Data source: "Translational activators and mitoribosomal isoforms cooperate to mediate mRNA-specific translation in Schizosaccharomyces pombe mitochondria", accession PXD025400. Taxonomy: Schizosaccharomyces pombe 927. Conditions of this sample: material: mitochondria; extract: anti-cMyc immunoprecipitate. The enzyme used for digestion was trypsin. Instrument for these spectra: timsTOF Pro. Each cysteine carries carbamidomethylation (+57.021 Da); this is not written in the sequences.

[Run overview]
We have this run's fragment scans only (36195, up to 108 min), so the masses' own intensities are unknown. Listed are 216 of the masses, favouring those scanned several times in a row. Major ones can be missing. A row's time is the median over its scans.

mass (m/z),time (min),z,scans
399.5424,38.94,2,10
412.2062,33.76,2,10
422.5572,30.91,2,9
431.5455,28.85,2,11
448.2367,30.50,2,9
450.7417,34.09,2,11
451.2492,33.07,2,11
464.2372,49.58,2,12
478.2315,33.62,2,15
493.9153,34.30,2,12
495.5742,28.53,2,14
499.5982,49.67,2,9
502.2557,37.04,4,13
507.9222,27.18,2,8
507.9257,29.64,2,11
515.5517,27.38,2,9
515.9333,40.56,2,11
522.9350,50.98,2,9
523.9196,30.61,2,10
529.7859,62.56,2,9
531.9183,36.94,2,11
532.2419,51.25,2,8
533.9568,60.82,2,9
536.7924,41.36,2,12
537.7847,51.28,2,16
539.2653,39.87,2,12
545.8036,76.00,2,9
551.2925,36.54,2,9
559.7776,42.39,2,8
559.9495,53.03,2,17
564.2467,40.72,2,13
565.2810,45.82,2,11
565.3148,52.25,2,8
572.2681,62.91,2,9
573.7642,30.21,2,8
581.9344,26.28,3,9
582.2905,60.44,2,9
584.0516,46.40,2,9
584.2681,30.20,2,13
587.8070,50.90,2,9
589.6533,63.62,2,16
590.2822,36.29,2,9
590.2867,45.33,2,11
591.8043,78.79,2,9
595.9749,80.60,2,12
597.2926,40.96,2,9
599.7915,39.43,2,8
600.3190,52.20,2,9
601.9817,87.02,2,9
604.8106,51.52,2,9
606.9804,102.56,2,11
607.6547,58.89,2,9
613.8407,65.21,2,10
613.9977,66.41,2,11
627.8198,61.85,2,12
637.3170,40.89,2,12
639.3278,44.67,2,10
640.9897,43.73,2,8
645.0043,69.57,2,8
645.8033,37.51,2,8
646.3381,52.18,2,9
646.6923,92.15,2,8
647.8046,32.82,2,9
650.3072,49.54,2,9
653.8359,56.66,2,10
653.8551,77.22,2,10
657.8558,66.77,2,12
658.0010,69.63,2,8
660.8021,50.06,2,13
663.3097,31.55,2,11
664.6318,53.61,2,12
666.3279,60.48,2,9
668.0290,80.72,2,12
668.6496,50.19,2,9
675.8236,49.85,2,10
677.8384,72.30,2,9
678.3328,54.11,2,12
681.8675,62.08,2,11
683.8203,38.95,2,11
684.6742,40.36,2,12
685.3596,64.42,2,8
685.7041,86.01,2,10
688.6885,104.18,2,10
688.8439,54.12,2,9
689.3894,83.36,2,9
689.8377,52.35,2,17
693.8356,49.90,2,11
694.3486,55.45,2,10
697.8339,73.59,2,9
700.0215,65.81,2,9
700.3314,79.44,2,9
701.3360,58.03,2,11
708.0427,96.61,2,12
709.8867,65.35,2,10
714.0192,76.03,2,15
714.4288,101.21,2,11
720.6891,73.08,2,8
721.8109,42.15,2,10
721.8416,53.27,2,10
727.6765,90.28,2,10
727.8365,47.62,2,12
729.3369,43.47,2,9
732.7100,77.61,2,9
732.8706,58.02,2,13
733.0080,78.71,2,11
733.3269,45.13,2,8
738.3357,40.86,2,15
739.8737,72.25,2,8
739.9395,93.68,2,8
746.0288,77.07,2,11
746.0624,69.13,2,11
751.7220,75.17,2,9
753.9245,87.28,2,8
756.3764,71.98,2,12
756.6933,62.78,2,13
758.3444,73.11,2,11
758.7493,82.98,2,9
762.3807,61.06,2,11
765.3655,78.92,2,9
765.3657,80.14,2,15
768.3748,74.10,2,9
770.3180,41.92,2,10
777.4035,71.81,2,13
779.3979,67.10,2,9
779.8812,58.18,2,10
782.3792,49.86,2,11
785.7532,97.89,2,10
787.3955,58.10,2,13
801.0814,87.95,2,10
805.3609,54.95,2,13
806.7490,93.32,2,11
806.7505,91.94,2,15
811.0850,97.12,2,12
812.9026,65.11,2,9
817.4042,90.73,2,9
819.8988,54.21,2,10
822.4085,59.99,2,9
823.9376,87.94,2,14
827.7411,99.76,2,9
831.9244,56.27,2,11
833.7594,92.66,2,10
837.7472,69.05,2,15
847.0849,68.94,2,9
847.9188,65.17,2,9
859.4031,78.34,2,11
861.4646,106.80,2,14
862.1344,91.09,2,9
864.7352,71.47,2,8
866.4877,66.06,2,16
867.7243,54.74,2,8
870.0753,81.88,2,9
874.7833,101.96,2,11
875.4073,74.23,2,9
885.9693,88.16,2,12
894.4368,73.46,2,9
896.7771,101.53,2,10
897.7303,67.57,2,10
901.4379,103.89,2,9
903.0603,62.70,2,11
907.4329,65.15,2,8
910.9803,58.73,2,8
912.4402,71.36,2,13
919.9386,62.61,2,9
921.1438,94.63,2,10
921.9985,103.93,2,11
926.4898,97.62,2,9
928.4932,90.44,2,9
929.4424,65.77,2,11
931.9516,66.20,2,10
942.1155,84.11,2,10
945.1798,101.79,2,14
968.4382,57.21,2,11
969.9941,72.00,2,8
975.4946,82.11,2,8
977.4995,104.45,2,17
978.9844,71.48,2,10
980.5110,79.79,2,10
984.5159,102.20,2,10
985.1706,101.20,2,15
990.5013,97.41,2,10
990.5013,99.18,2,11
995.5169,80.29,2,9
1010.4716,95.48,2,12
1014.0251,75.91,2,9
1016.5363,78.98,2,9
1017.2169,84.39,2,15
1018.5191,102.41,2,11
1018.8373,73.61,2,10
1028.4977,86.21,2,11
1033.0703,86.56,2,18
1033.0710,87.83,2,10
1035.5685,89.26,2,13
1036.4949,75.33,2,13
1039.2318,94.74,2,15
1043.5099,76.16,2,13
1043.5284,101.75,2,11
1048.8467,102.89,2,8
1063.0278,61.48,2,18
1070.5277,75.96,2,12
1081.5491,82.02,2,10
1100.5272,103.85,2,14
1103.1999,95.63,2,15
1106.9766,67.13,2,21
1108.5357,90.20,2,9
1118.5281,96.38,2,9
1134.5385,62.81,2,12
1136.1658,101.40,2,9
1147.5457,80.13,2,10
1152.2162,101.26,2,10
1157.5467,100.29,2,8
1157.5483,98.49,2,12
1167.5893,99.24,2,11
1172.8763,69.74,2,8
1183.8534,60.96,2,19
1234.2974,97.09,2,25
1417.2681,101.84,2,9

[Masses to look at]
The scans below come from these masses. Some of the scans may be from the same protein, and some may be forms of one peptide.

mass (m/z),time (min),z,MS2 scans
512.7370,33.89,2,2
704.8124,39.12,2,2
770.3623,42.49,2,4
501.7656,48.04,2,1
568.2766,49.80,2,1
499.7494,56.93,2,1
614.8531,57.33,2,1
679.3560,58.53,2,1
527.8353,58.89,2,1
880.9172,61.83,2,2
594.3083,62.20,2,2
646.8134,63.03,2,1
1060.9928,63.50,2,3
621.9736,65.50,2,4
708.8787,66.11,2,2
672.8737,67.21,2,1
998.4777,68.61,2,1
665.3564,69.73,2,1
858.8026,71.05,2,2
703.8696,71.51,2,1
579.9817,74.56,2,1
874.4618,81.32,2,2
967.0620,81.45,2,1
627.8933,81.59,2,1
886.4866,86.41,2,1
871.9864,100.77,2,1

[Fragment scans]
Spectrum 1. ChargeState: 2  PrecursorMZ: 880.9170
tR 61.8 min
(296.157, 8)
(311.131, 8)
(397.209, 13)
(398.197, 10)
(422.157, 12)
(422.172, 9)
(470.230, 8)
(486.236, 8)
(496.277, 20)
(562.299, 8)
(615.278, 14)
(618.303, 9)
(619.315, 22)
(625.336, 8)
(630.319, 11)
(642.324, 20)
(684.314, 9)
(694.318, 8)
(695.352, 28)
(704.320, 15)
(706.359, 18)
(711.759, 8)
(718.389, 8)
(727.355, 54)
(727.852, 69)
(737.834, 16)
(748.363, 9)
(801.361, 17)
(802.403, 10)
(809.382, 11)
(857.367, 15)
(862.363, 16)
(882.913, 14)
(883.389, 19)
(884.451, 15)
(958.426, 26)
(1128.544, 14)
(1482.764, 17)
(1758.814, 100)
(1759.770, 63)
Leading candidate: GSYPVEAVTYM[+15.9949]AETAR
ID confidence: highly likely
Runners-up: none
Fragment annotation:
727.852 → y13++ 13C
727.355 → y13++
695.352 → y13-CH4SO++
958.426 → y8
496.277 → internal PVEAV
857.367 → y7
704.320 → b7
615.278 → b6-H2O
1128.544 → y10
397.209 → internal PVEA
630.319 → y6-CH4SO
694.318 → y6
486.236 → b5-H2O

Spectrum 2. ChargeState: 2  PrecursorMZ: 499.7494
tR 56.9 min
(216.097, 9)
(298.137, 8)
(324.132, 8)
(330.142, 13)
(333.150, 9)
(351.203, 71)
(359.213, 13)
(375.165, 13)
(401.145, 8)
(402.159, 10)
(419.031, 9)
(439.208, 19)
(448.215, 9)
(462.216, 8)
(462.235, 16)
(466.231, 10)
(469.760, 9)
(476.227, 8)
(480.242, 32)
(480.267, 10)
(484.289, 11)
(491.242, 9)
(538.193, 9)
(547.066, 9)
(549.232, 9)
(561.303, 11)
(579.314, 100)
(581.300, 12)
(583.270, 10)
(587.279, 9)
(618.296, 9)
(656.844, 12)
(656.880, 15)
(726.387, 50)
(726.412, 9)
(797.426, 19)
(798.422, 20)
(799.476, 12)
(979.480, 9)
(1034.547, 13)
Leading candidate: SNAFVEFGK
ID confidence: almost certain
Runners-up: none
Fragment annotation:
579.314 → y5
351.203 → y3
726.387 → y6
480.242 → y4
797.426 → y7
462.235 → y4-H2O
561.303 → y5-H2O
491.242 → parent-NH3++

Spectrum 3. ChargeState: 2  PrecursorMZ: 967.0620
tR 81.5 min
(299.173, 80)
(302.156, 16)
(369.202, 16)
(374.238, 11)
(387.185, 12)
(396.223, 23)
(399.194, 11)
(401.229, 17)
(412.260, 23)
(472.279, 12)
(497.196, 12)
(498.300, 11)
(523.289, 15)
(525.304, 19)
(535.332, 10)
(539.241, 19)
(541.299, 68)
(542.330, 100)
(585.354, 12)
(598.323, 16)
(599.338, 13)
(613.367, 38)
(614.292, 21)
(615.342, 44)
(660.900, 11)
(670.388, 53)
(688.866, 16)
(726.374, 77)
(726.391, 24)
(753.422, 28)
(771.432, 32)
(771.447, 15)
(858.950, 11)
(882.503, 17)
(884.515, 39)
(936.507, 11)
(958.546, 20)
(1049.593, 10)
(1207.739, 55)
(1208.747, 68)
Leading candidate: AVQIEGQPIILTGAPALNK
ID confidence: almost certain
Runners-up: none
Fragment annotation:
542.330 → y5
299.173 → b3
726.374 → b7
541.299 → b5
1208.747 → y12 13C
1207.739 → y12
670.388 → y7
884.515 → y9
613.367 → y6
771.432 → y8
753.422 → y8-H2O
412.260 → b4
396.223 → internal GQPI
958.546 → parent-NH3++
525.304 → y5-NH3
598.323 → b6
523.289 → b5-H2O
374.238 → y3
936.507 → b9
1049.593 → b10

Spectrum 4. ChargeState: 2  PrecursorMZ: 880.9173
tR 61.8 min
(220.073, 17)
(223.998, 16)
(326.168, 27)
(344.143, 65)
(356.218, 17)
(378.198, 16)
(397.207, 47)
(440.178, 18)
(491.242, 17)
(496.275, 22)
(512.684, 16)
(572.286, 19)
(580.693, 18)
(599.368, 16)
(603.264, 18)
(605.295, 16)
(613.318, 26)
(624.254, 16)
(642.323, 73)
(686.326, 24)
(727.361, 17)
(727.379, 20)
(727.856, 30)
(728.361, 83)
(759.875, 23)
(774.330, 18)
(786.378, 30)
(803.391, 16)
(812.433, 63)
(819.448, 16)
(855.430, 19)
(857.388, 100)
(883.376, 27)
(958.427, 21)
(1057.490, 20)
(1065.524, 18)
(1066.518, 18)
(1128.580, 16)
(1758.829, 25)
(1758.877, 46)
Leading candidate: GSYPVEAVTYM[+15.9949]AETAR
ID confidence: about even
Runners-up: none
Fragment annotation:
857.388 → y7
686.326 → b7-H2O
958.427 → y8
1057.490 → y9
727.361 → y13++
803.391 → b8

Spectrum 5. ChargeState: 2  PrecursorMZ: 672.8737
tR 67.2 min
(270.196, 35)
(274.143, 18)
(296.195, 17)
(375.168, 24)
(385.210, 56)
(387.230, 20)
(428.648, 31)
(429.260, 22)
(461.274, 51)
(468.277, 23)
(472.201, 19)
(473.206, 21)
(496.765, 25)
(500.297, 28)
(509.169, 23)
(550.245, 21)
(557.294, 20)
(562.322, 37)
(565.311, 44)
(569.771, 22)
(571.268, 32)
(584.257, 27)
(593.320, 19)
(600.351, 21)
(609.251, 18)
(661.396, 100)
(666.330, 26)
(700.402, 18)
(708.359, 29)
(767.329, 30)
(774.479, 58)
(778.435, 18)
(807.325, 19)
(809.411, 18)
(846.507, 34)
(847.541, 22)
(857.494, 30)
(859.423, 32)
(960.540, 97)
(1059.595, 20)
Leading candidate: GEVVDAIVTTVNK
ID confidence: almost certain
Runners-up: none
Fragment annotation:
661.396 → y6
960.540 → y9
774.479 → y7
385.210 → b4
461.274 → y4
562.322 → y5
571.268 → b6
1059.595 → y10

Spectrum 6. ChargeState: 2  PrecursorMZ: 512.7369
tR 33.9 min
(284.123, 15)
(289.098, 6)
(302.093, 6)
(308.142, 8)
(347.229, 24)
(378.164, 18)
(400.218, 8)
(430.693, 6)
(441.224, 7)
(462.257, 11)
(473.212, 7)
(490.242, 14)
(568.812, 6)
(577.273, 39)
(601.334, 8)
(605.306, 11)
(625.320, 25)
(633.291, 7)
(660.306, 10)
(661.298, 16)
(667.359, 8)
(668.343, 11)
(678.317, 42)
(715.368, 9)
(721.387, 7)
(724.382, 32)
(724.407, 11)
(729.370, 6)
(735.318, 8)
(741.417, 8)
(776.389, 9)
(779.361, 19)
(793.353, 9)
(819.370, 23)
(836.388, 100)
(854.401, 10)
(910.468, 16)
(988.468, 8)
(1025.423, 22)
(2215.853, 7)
Leading candidate: STGTTSWER
ID confidence: almost certain
Runners-up: none
Fragment annotation:
836.388 → y7
678.317 → y5
577.273 → y4
819.370 → y7-NH3
779.361 → y6
661.298 → y5-NH3
490.242 → y3
660.306 → y5-H2O
473.212 → y3-NH3

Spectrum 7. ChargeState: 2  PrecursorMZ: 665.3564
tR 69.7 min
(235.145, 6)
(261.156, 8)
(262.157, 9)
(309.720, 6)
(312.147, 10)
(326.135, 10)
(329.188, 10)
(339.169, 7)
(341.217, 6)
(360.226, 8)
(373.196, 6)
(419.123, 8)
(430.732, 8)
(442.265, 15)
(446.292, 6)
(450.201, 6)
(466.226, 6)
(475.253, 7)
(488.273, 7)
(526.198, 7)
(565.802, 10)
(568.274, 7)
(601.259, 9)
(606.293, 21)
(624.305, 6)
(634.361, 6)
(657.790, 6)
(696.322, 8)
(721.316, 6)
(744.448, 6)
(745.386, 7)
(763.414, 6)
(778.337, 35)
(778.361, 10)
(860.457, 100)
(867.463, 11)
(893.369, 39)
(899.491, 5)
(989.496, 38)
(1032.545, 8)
Leading candidate: AGVLEPEGMVSIK
ID confidence: highly likely
Runners-up: none
Fragment annotation:
860.457 → y8
989.496 → y9
430.732 → y8++
745.386 → y7-H2O
763.414 → y7
446.292 → y4
373.196 → y7-H2O++
341.217 → b4
634.361 → y6

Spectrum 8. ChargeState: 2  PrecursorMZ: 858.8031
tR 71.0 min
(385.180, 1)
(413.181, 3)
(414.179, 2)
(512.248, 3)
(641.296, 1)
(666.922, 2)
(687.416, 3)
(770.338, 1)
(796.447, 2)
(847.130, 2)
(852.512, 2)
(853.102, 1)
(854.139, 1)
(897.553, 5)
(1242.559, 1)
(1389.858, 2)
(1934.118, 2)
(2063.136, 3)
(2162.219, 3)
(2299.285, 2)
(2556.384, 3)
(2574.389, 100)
Leading candidate: unknown

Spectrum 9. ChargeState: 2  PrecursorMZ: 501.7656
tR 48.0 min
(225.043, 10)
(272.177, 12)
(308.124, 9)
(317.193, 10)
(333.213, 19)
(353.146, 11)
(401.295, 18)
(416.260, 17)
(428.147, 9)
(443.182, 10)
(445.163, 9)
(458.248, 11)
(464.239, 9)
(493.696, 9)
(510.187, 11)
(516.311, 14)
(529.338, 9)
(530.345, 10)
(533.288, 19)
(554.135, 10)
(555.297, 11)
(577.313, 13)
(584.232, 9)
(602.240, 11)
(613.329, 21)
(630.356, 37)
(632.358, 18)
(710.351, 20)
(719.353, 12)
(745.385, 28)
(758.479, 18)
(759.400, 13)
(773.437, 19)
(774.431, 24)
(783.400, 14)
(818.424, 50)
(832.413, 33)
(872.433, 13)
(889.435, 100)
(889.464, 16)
Leading candidate: LGSDNDLIR
ID confidence: almost certain
Runners-up: none
Fragment annotation:
889.435 → y8
630.356 → y5
832.413 → y7
745.385 → y6
613.329 → y5-NH3
516.311 → y4
602.240 → b6
584.232 → b6-H2O

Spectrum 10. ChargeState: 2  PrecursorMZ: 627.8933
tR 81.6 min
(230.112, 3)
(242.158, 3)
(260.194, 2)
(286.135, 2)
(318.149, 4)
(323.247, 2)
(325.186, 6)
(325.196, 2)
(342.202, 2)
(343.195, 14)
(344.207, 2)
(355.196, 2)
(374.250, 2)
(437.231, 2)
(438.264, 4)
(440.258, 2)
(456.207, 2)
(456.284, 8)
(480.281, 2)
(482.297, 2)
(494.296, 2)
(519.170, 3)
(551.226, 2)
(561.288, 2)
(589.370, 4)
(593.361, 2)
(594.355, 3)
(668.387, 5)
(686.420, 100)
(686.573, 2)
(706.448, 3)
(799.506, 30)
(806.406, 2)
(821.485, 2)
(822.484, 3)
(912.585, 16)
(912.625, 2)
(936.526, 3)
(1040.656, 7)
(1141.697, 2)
Leading candidate: ITQLIPSLTIR
ID confidence: almost certain
Runners-up: none
Fragment annotation:
686.420 → y6
799.506 → y7
912.585 → y8
343.195 → b3
456.284 → b4
1040.656 → y9
325.186 → b3-H2O
589.370 → y5
230.112 → internal TQ
1141.697 → y10
Likely co-fragmented peptide: LGM[+15.9949]DDILGYLK [z=2] - b3 318.149, y4 480.281, y6 706.448, y7 821.485

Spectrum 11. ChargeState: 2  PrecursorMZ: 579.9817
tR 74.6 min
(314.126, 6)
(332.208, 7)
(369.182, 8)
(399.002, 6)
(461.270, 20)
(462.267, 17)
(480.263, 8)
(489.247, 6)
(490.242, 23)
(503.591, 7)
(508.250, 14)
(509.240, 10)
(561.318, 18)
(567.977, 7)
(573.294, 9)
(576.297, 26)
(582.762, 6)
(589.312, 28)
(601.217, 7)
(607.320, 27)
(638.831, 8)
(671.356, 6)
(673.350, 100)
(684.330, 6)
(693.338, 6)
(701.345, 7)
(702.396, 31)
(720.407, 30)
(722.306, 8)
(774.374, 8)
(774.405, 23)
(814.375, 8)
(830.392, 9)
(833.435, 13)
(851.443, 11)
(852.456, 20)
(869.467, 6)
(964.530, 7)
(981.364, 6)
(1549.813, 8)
Leading candidate: unassigned

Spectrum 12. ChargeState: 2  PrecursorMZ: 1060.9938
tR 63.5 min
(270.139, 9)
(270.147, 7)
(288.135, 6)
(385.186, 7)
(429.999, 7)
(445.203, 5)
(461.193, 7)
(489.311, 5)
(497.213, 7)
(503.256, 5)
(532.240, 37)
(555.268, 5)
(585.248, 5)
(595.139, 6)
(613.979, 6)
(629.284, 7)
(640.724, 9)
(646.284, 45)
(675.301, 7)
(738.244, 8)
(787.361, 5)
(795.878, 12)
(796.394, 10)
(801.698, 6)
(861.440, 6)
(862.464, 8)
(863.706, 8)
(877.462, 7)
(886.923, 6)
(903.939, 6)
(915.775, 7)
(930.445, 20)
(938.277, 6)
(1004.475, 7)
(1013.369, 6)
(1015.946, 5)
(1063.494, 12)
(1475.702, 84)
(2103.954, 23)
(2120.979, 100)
Leading candidate: FDPTANPPNYSGEDQVIEK
ID confidence: about even
Runners-up: none
Fragment annotation:
2120.979 → parent
1475.702 → y13
646.284 → b6
532.240 → b5
1004.475 → y9
270.147 → internal PTA

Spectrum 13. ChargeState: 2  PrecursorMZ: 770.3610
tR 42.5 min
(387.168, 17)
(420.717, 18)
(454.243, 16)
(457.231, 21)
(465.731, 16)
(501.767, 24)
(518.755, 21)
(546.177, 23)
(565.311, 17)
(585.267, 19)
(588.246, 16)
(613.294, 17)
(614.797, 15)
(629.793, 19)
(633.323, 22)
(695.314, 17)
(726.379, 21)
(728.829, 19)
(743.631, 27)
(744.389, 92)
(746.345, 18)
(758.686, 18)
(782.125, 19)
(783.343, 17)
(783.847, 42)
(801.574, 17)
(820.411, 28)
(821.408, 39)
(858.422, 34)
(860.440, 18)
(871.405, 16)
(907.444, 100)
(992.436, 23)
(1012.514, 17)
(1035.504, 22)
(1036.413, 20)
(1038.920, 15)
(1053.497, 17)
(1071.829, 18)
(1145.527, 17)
Leading candidate: unassigned

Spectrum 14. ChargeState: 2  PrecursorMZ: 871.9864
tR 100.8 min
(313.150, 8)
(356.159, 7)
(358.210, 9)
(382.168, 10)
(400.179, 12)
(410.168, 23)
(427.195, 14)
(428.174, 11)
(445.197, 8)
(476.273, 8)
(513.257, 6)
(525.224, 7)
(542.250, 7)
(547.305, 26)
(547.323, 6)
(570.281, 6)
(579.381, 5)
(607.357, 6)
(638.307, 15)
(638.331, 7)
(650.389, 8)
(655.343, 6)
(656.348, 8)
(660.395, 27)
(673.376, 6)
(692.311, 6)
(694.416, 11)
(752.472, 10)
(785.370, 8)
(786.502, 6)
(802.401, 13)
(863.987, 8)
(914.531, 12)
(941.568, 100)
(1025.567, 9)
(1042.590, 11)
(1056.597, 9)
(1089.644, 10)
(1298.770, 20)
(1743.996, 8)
Leading candidate: ASATNPLFPLAIALDTK
ID confidence: highly likely
Runners-up: none
Fragment annotation:
941.568 → y9
660.395 → y6
547.305 → y5
1298.770 → y12
638.307 → b7-NH3
427.195 → b5-H2O
802.401 → b8
428.174 → b5-NH3
358.210 → internal PLF
476.273 → y4
785.370 → b8-NH3
445.197 → b5
313.150 → b4-H2O
525.224 → b6-NH3
542.250 → b6
655.343 → b7
579.381 → internal PLAIAL

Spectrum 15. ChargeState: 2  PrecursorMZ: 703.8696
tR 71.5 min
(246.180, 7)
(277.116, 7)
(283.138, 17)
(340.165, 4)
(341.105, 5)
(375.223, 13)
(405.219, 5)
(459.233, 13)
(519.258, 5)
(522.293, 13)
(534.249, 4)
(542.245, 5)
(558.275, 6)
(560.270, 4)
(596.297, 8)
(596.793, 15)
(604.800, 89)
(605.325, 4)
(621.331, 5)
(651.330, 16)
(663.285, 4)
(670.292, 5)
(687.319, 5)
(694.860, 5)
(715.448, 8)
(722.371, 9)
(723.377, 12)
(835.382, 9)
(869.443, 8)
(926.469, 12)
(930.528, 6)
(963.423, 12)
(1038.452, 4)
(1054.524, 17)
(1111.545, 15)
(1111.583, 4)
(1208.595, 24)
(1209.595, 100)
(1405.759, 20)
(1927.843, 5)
Leading candidate: VVPGQGFAEFEVK
ID confidence: almost certain
Runners-up: none
Fragment annotation:
604.800 → y11++
1208.595 → y11
1054.524 → y9
651.330 → y5
1111.545 → y10
375.223 → y3
522.293 → y4
926.469 → y8
722.371 → y6
596.297 → y11-NH3++
869.443 → y7
246.180 → y2
519.258 → y9-NH3++
694.860 → parent-H2O++
340.165 → internal PGQG

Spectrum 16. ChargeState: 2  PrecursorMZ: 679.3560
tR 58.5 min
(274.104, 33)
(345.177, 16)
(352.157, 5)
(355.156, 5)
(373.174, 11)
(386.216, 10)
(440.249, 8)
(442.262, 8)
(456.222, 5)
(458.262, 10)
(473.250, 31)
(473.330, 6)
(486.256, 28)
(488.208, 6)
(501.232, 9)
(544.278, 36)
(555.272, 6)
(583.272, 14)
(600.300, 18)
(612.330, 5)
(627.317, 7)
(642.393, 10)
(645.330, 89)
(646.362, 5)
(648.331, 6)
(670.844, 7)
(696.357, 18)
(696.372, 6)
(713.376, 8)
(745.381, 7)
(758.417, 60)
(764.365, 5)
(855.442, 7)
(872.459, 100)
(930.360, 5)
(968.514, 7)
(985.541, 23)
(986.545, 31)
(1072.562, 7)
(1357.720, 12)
Leading candidate: TGDVLNLTASPNR
ID confidence: almost certain
Runners-up: none
Fragment annotation:
872.459 → y8
645.330 → y6
758.417 → y7
544.278 → y5
274.104 → b3
473.250 → y4
486.256 → b5
985.541 → y9
600.300 → b6
696.357 → b7-NH3
345.177 → a4
583.272 → b6-NH3
373.174 → b4
386.216 → y3
458.262 → a5
713.376 → b7
627.317 → y6-H2O
968.514 → y9-NH3
855.442 → y8-NH3
670.844 → parent-NH3++
355.156 → b4-H2O
456.222 → y4-NH3

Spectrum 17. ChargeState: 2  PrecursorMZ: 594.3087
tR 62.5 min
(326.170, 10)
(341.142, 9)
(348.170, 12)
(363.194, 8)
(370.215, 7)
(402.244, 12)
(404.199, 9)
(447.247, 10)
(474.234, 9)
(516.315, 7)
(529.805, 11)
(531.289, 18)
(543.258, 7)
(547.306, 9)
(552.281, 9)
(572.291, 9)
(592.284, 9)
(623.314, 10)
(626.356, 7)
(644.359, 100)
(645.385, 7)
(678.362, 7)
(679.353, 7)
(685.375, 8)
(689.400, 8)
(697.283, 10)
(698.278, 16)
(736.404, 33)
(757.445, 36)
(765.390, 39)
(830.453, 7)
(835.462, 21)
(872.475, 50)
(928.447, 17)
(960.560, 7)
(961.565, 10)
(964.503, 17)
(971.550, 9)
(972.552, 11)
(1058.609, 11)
Leading candidate: TDVDLPALSEK
ID confidence: almost certain
Runners-up: none
Fragment annotation:
644.359 → y6
872.475 → y8
757.445 → y7
326.170 → internal DLP
623.314 → b6-H2O
547.306 → y5
971.550 → y9
363.194 → y3
626.356 → y6-H2O
370.215 → y7-H2O++

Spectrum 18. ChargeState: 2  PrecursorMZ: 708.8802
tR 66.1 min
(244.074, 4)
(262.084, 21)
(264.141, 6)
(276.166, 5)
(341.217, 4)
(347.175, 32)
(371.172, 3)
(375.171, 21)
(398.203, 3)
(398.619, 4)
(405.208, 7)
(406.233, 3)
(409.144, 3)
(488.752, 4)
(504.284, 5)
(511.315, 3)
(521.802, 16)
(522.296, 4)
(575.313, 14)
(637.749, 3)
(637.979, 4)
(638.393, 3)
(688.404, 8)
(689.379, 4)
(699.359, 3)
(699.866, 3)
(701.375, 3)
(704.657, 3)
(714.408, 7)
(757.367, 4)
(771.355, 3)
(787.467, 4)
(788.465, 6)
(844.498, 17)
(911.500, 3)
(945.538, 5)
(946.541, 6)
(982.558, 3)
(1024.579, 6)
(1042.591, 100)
Leading candidate: M[+15.9949]GGIPTGVIAVETR
ID confidence: almost certain
Runners-up: none
Fragment annotation:
1042.591 → y10
347.175 → a4
262.084 → b3
375.171 → b4
844.498 → y8
521.802 → y10++
575.313 → y5
688.404 → y6
405.208 → y3
1024.579 → y10-H2O
945.538 → y9
504.284 → y4
276.166 → y2
787.467 → y7
244.074 → b3-H2O
341.217 → internal GVIA
699.866 → parent-H2O++

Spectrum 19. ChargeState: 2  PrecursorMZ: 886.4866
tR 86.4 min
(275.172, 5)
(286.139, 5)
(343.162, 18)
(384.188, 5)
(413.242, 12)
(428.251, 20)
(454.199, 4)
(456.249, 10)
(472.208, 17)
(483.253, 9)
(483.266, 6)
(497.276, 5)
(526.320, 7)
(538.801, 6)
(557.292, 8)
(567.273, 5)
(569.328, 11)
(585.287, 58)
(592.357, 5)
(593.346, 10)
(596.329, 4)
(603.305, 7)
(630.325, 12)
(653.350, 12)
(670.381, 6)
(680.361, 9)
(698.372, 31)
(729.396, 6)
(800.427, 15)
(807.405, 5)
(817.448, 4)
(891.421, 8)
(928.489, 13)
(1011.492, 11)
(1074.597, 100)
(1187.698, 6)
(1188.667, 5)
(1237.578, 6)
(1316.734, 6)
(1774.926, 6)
Leading candidate: GDLGIEIPASQVFVAQK
ID confidence: highly likely
Runners-up: none
Fragment annotation:
1074.597 → y10
585.287 → b6
698.372 → b7
428.251 → y4-NH3
343.162 → b4
413.242 → internal LGIE
630.325 → internal PASQVF
456.249 → b5
680.361 → b7-H2O
557.292 → a6
1187.698 → y11
1316.734 → y12
670.381 → a7
567.273 → b6-H2O
275.172 → y2
384.188 → internal PASQ
286.139 → b3

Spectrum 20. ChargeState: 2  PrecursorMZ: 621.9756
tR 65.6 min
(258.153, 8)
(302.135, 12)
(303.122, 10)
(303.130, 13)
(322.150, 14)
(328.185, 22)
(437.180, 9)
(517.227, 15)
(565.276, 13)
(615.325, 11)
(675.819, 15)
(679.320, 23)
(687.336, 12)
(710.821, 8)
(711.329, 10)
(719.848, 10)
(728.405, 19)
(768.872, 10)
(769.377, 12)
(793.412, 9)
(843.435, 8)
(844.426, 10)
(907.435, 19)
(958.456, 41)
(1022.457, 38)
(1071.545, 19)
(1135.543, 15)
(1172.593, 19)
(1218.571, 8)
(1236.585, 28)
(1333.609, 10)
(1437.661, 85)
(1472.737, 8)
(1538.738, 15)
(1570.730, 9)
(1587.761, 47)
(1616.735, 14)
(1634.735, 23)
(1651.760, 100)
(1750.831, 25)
Leading candidate: not identified

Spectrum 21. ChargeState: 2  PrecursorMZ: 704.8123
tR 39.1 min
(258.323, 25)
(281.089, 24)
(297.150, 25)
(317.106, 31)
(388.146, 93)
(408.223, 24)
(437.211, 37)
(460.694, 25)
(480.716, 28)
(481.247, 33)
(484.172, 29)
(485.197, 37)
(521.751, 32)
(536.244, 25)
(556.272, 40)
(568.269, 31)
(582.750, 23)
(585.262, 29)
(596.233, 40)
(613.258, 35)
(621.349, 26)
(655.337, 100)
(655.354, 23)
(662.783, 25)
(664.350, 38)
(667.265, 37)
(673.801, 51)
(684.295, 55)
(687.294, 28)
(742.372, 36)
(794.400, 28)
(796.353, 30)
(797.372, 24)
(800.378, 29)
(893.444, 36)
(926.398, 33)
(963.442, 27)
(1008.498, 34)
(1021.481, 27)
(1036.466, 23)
Leading candidate: DSNAPGAAGTTVSSSS
ID confidence: highly likely
Runners-up: none
Fragment annotation:
388.146 → b4
684.295 → b8
596.233 → b7-NH3
485.197 → b5
667.265 → b8-NH3
613.258 → b7
317.106 → b3
585.262 → a7
1021.481 → y12

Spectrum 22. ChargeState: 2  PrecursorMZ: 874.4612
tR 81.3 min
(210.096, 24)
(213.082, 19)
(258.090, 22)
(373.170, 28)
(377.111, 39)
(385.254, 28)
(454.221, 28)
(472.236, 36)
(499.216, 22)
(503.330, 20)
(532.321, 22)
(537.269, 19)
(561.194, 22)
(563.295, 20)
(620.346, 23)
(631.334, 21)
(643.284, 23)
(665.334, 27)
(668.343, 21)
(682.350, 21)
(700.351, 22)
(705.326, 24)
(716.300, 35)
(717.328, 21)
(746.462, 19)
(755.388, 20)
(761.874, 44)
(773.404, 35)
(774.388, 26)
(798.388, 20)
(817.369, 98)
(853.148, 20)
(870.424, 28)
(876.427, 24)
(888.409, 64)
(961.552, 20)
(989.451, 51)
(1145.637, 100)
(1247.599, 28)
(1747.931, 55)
Leading candidate: IICTDPSTNTLFPLR
ID confidence: highly likely
Runners-up: none
Fragment annotation:
1145.637 → y10
888.409 → b8
377.111 → internal CTD
385.254 → y3
532.321 → y4
961.552 → y8
746.462 → y6

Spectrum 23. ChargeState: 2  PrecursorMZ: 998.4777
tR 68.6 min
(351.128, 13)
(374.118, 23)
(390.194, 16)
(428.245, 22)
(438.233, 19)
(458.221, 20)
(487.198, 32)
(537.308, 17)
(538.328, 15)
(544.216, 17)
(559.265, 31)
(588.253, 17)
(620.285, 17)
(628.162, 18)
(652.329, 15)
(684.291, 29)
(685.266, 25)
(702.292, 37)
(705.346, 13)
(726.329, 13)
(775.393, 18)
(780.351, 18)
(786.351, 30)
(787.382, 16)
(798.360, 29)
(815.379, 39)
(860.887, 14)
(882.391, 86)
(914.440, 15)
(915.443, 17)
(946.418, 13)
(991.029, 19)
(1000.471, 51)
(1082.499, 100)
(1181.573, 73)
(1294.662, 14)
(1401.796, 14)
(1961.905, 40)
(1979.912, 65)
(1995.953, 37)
Leading candidate: IDEETNIVTVDDDVYQK
ID confidence: almost certain
Runners-up: none
Fragment annotation:
1082.499 → y9
882.391 → y7
1181.573 → y10
815.379 → b7
702.292 → b6
487.198 → b4
798.360 → b7-NH3
684.291 → b6-H2O
685.266 → b6-NH3
374.118 → internal DEE
458.221 → internal ETNI
438.233 → y3
915.443 → b8 13C
537.308 → y4
588.253 → b5
787.382 → a7
652.329 → y5
914.440 → b8
1294.662 → y11

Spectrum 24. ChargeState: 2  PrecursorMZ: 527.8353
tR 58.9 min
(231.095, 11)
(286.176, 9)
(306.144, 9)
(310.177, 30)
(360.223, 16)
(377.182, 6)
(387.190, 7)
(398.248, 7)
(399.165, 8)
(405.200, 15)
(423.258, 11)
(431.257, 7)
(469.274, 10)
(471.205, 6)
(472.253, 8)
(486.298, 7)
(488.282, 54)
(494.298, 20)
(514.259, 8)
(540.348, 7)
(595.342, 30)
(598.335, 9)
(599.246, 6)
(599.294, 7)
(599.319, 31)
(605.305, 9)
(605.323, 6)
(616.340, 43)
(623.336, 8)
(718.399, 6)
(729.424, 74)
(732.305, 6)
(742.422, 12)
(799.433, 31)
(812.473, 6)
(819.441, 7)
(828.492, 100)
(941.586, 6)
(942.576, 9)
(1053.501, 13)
Leading candidate: IIVLQGAVGGK
ID confidence: almost certain
Runners-up: none
Fragment annotation:
828.492 → y9
729.424 → y8
488.282 → y6
616.340 → y7
599.319 → y7-NH3
360.223 → y4
431.257 → y5

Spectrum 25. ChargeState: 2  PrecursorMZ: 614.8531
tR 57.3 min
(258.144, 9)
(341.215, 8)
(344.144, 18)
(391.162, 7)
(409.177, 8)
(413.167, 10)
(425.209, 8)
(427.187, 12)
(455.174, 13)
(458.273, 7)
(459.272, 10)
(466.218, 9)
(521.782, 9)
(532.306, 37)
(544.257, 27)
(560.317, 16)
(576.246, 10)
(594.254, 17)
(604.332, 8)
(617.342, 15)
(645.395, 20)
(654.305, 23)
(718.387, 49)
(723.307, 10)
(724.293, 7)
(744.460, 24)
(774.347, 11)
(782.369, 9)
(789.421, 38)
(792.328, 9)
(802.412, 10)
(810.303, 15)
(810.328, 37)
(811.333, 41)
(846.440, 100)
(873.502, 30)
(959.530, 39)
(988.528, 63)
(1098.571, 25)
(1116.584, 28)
Leading candidate: VGILGATGTVGQR
ID confidence: almost certain
Runners-up: none
Fragment annotation:
846.440 → y9
718.387 → y7
959.530 → y10
789.421 → y8
560.317 → y5
617.342 → y6
459.272 → y4
258.144 → internal GTV
Likely co-fragmented peptide: IQDEVLSQVAK [z=2] - y6 645.395, y7 744.460, y8 873.502, y9 988.528

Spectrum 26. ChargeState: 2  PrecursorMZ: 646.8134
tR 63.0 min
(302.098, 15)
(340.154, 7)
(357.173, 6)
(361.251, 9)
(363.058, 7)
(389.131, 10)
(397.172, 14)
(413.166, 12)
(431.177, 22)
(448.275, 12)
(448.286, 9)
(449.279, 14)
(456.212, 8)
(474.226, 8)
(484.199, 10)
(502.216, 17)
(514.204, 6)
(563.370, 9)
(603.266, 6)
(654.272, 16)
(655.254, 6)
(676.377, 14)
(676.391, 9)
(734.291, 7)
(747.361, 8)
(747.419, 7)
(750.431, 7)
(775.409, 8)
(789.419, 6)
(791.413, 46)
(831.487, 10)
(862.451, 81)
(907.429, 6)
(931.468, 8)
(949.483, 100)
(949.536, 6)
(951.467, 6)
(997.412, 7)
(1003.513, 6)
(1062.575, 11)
Leading candidate: DDLSADDLSTIK
ID confidence: almost certain
Runners-up: none
Fragment annotation:
949.483 → y9
862.451 → y8
791.413 → y7
431.177 → b4
502.216 → b5
302.098 → internal ADD
413.166 → b4-H2O
448.275 → y4
1062.575 → y10
484.199 → b5-H2O
389.131 → internal SADD
361.251 → y3
676.391 → y6
931.468 → y9-H2O

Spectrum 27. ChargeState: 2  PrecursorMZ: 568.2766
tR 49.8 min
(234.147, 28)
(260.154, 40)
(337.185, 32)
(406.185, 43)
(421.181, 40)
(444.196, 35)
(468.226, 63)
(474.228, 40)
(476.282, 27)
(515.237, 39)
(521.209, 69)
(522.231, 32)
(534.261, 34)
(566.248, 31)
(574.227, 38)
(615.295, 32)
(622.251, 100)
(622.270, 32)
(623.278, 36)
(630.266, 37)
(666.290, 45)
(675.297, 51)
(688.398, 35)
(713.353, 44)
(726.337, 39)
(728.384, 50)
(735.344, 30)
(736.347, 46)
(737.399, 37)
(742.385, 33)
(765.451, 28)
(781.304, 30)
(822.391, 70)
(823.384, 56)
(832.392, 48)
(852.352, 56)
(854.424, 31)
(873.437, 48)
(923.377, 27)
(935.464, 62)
Leading candidate: AELSITDACR
ID confidence: almost certain
Runners-up: none
Fragment annotation:
822.391 → y7
521.209 → y4
468.226 → y8++
935.464 → y8
406.185 → y3
622.270 → y5
735.344 → y6

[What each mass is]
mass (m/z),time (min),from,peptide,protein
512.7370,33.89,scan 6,STGTTSWER,clc1
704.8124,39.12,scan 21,DSNAPGAAGTTVSSSS,clc1
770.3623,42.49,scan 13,unlabelled,-
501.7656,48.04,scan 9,LGSDNDLIR,ubp2
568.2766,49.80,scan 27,AELSITDACR,gal10
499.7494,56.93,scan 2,SNAFVEFGK,ubp2
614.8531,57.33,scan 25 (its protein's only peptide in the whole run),VGILGATGTVGQR,hom2 (rests on one peptide)
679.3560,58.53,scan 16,TGDVLNLTASPNR,gal10
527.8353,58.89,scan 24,IIVLQGAVGGK,pyk1
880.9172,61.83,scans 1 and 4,GSYPVEAVTYM[+15.9949]AETAR,pyk1
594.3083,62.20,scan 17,TDVDLPALSEK,pyk1
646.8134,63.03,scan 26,DDLSADDLSTIK,cut6
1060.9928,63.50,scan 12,FDPTANPPNYSGEDQVIEK (uncertain),"rpb7, if the peptide is right"
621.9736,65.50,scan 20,unlabelled,-
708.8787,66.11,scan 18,M[+15.9949]GGIPTGVIAVETR,cut6
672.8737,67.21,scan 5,GEVVDAIVTTVNK,rpb7
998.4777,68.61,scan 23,IDEETNIVTVDDDVYQK,cut6
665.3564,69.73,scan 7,AGVLEPEGMVSIK,cut6
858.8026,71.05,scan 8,unlabelled,-
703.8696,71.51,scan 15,VVPGQGFAEFEVK,rpb7
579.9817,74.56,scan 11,unlabelled,-
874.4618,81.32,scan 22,IICTDPSTNTLFPLR,cut6
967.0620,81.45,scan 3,AVQIEGQPIILTGAPALNK,cut6
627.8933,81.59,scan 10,ITQLIPSLTIR,cut6
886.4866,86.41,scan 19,GDLGIEIPASQVFVAQK,pyk1
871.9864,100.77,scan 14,ASATNPLFPLAIALDTK,pyk1

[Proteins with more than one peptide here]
- Scans 1, 14, 17, 19 and 24: 5 peptides of Pyruvate kinase (pyk1, Q10208). These scans cover residues 77-93, 191-201, 272-288, 345-360 and 487-497 of its 509 residues. Scan 4 may belong here too.
- Scans 2 and 9: 2 peptides of Probable ubiquitin carboxyl-terminal hydrolase 2 (ubp2, Q9P3U0). These scans cover residues 838-846 and 937-945 of its 1141 residues.
- Scans 3, 7, 10, 18, 22, 23 and 26: 7 peptides of Acetyl-CoA carboxylase (cut6, P78820). These scans cover residues 223-239, 1465-1479, 1787-1805, 1924-1937, 2062-2074, 2101-2112 and 2179-2189 of its 2280 residues.
- Scans 5 and 15: 2 peptides of DNA-directed RNA polymerase II subunit rpb7 (rpb7, O14459). These scans cover residues 62-74 and 85-97 of its 172 residues. Scan 12 may belong here too.
- Scans 6 and 21: 2 peptides of Clathrin light chain (clc1, Q9USP6). These scans cover residues 175-183 and 214-229 of its 229 residues.
- Scans 16 and 27: 2 peptides of Bifunctional protein gal10 (gal10, Q9HDU3). These scans cover residues 305-317 and 326-335 of its 713 residues.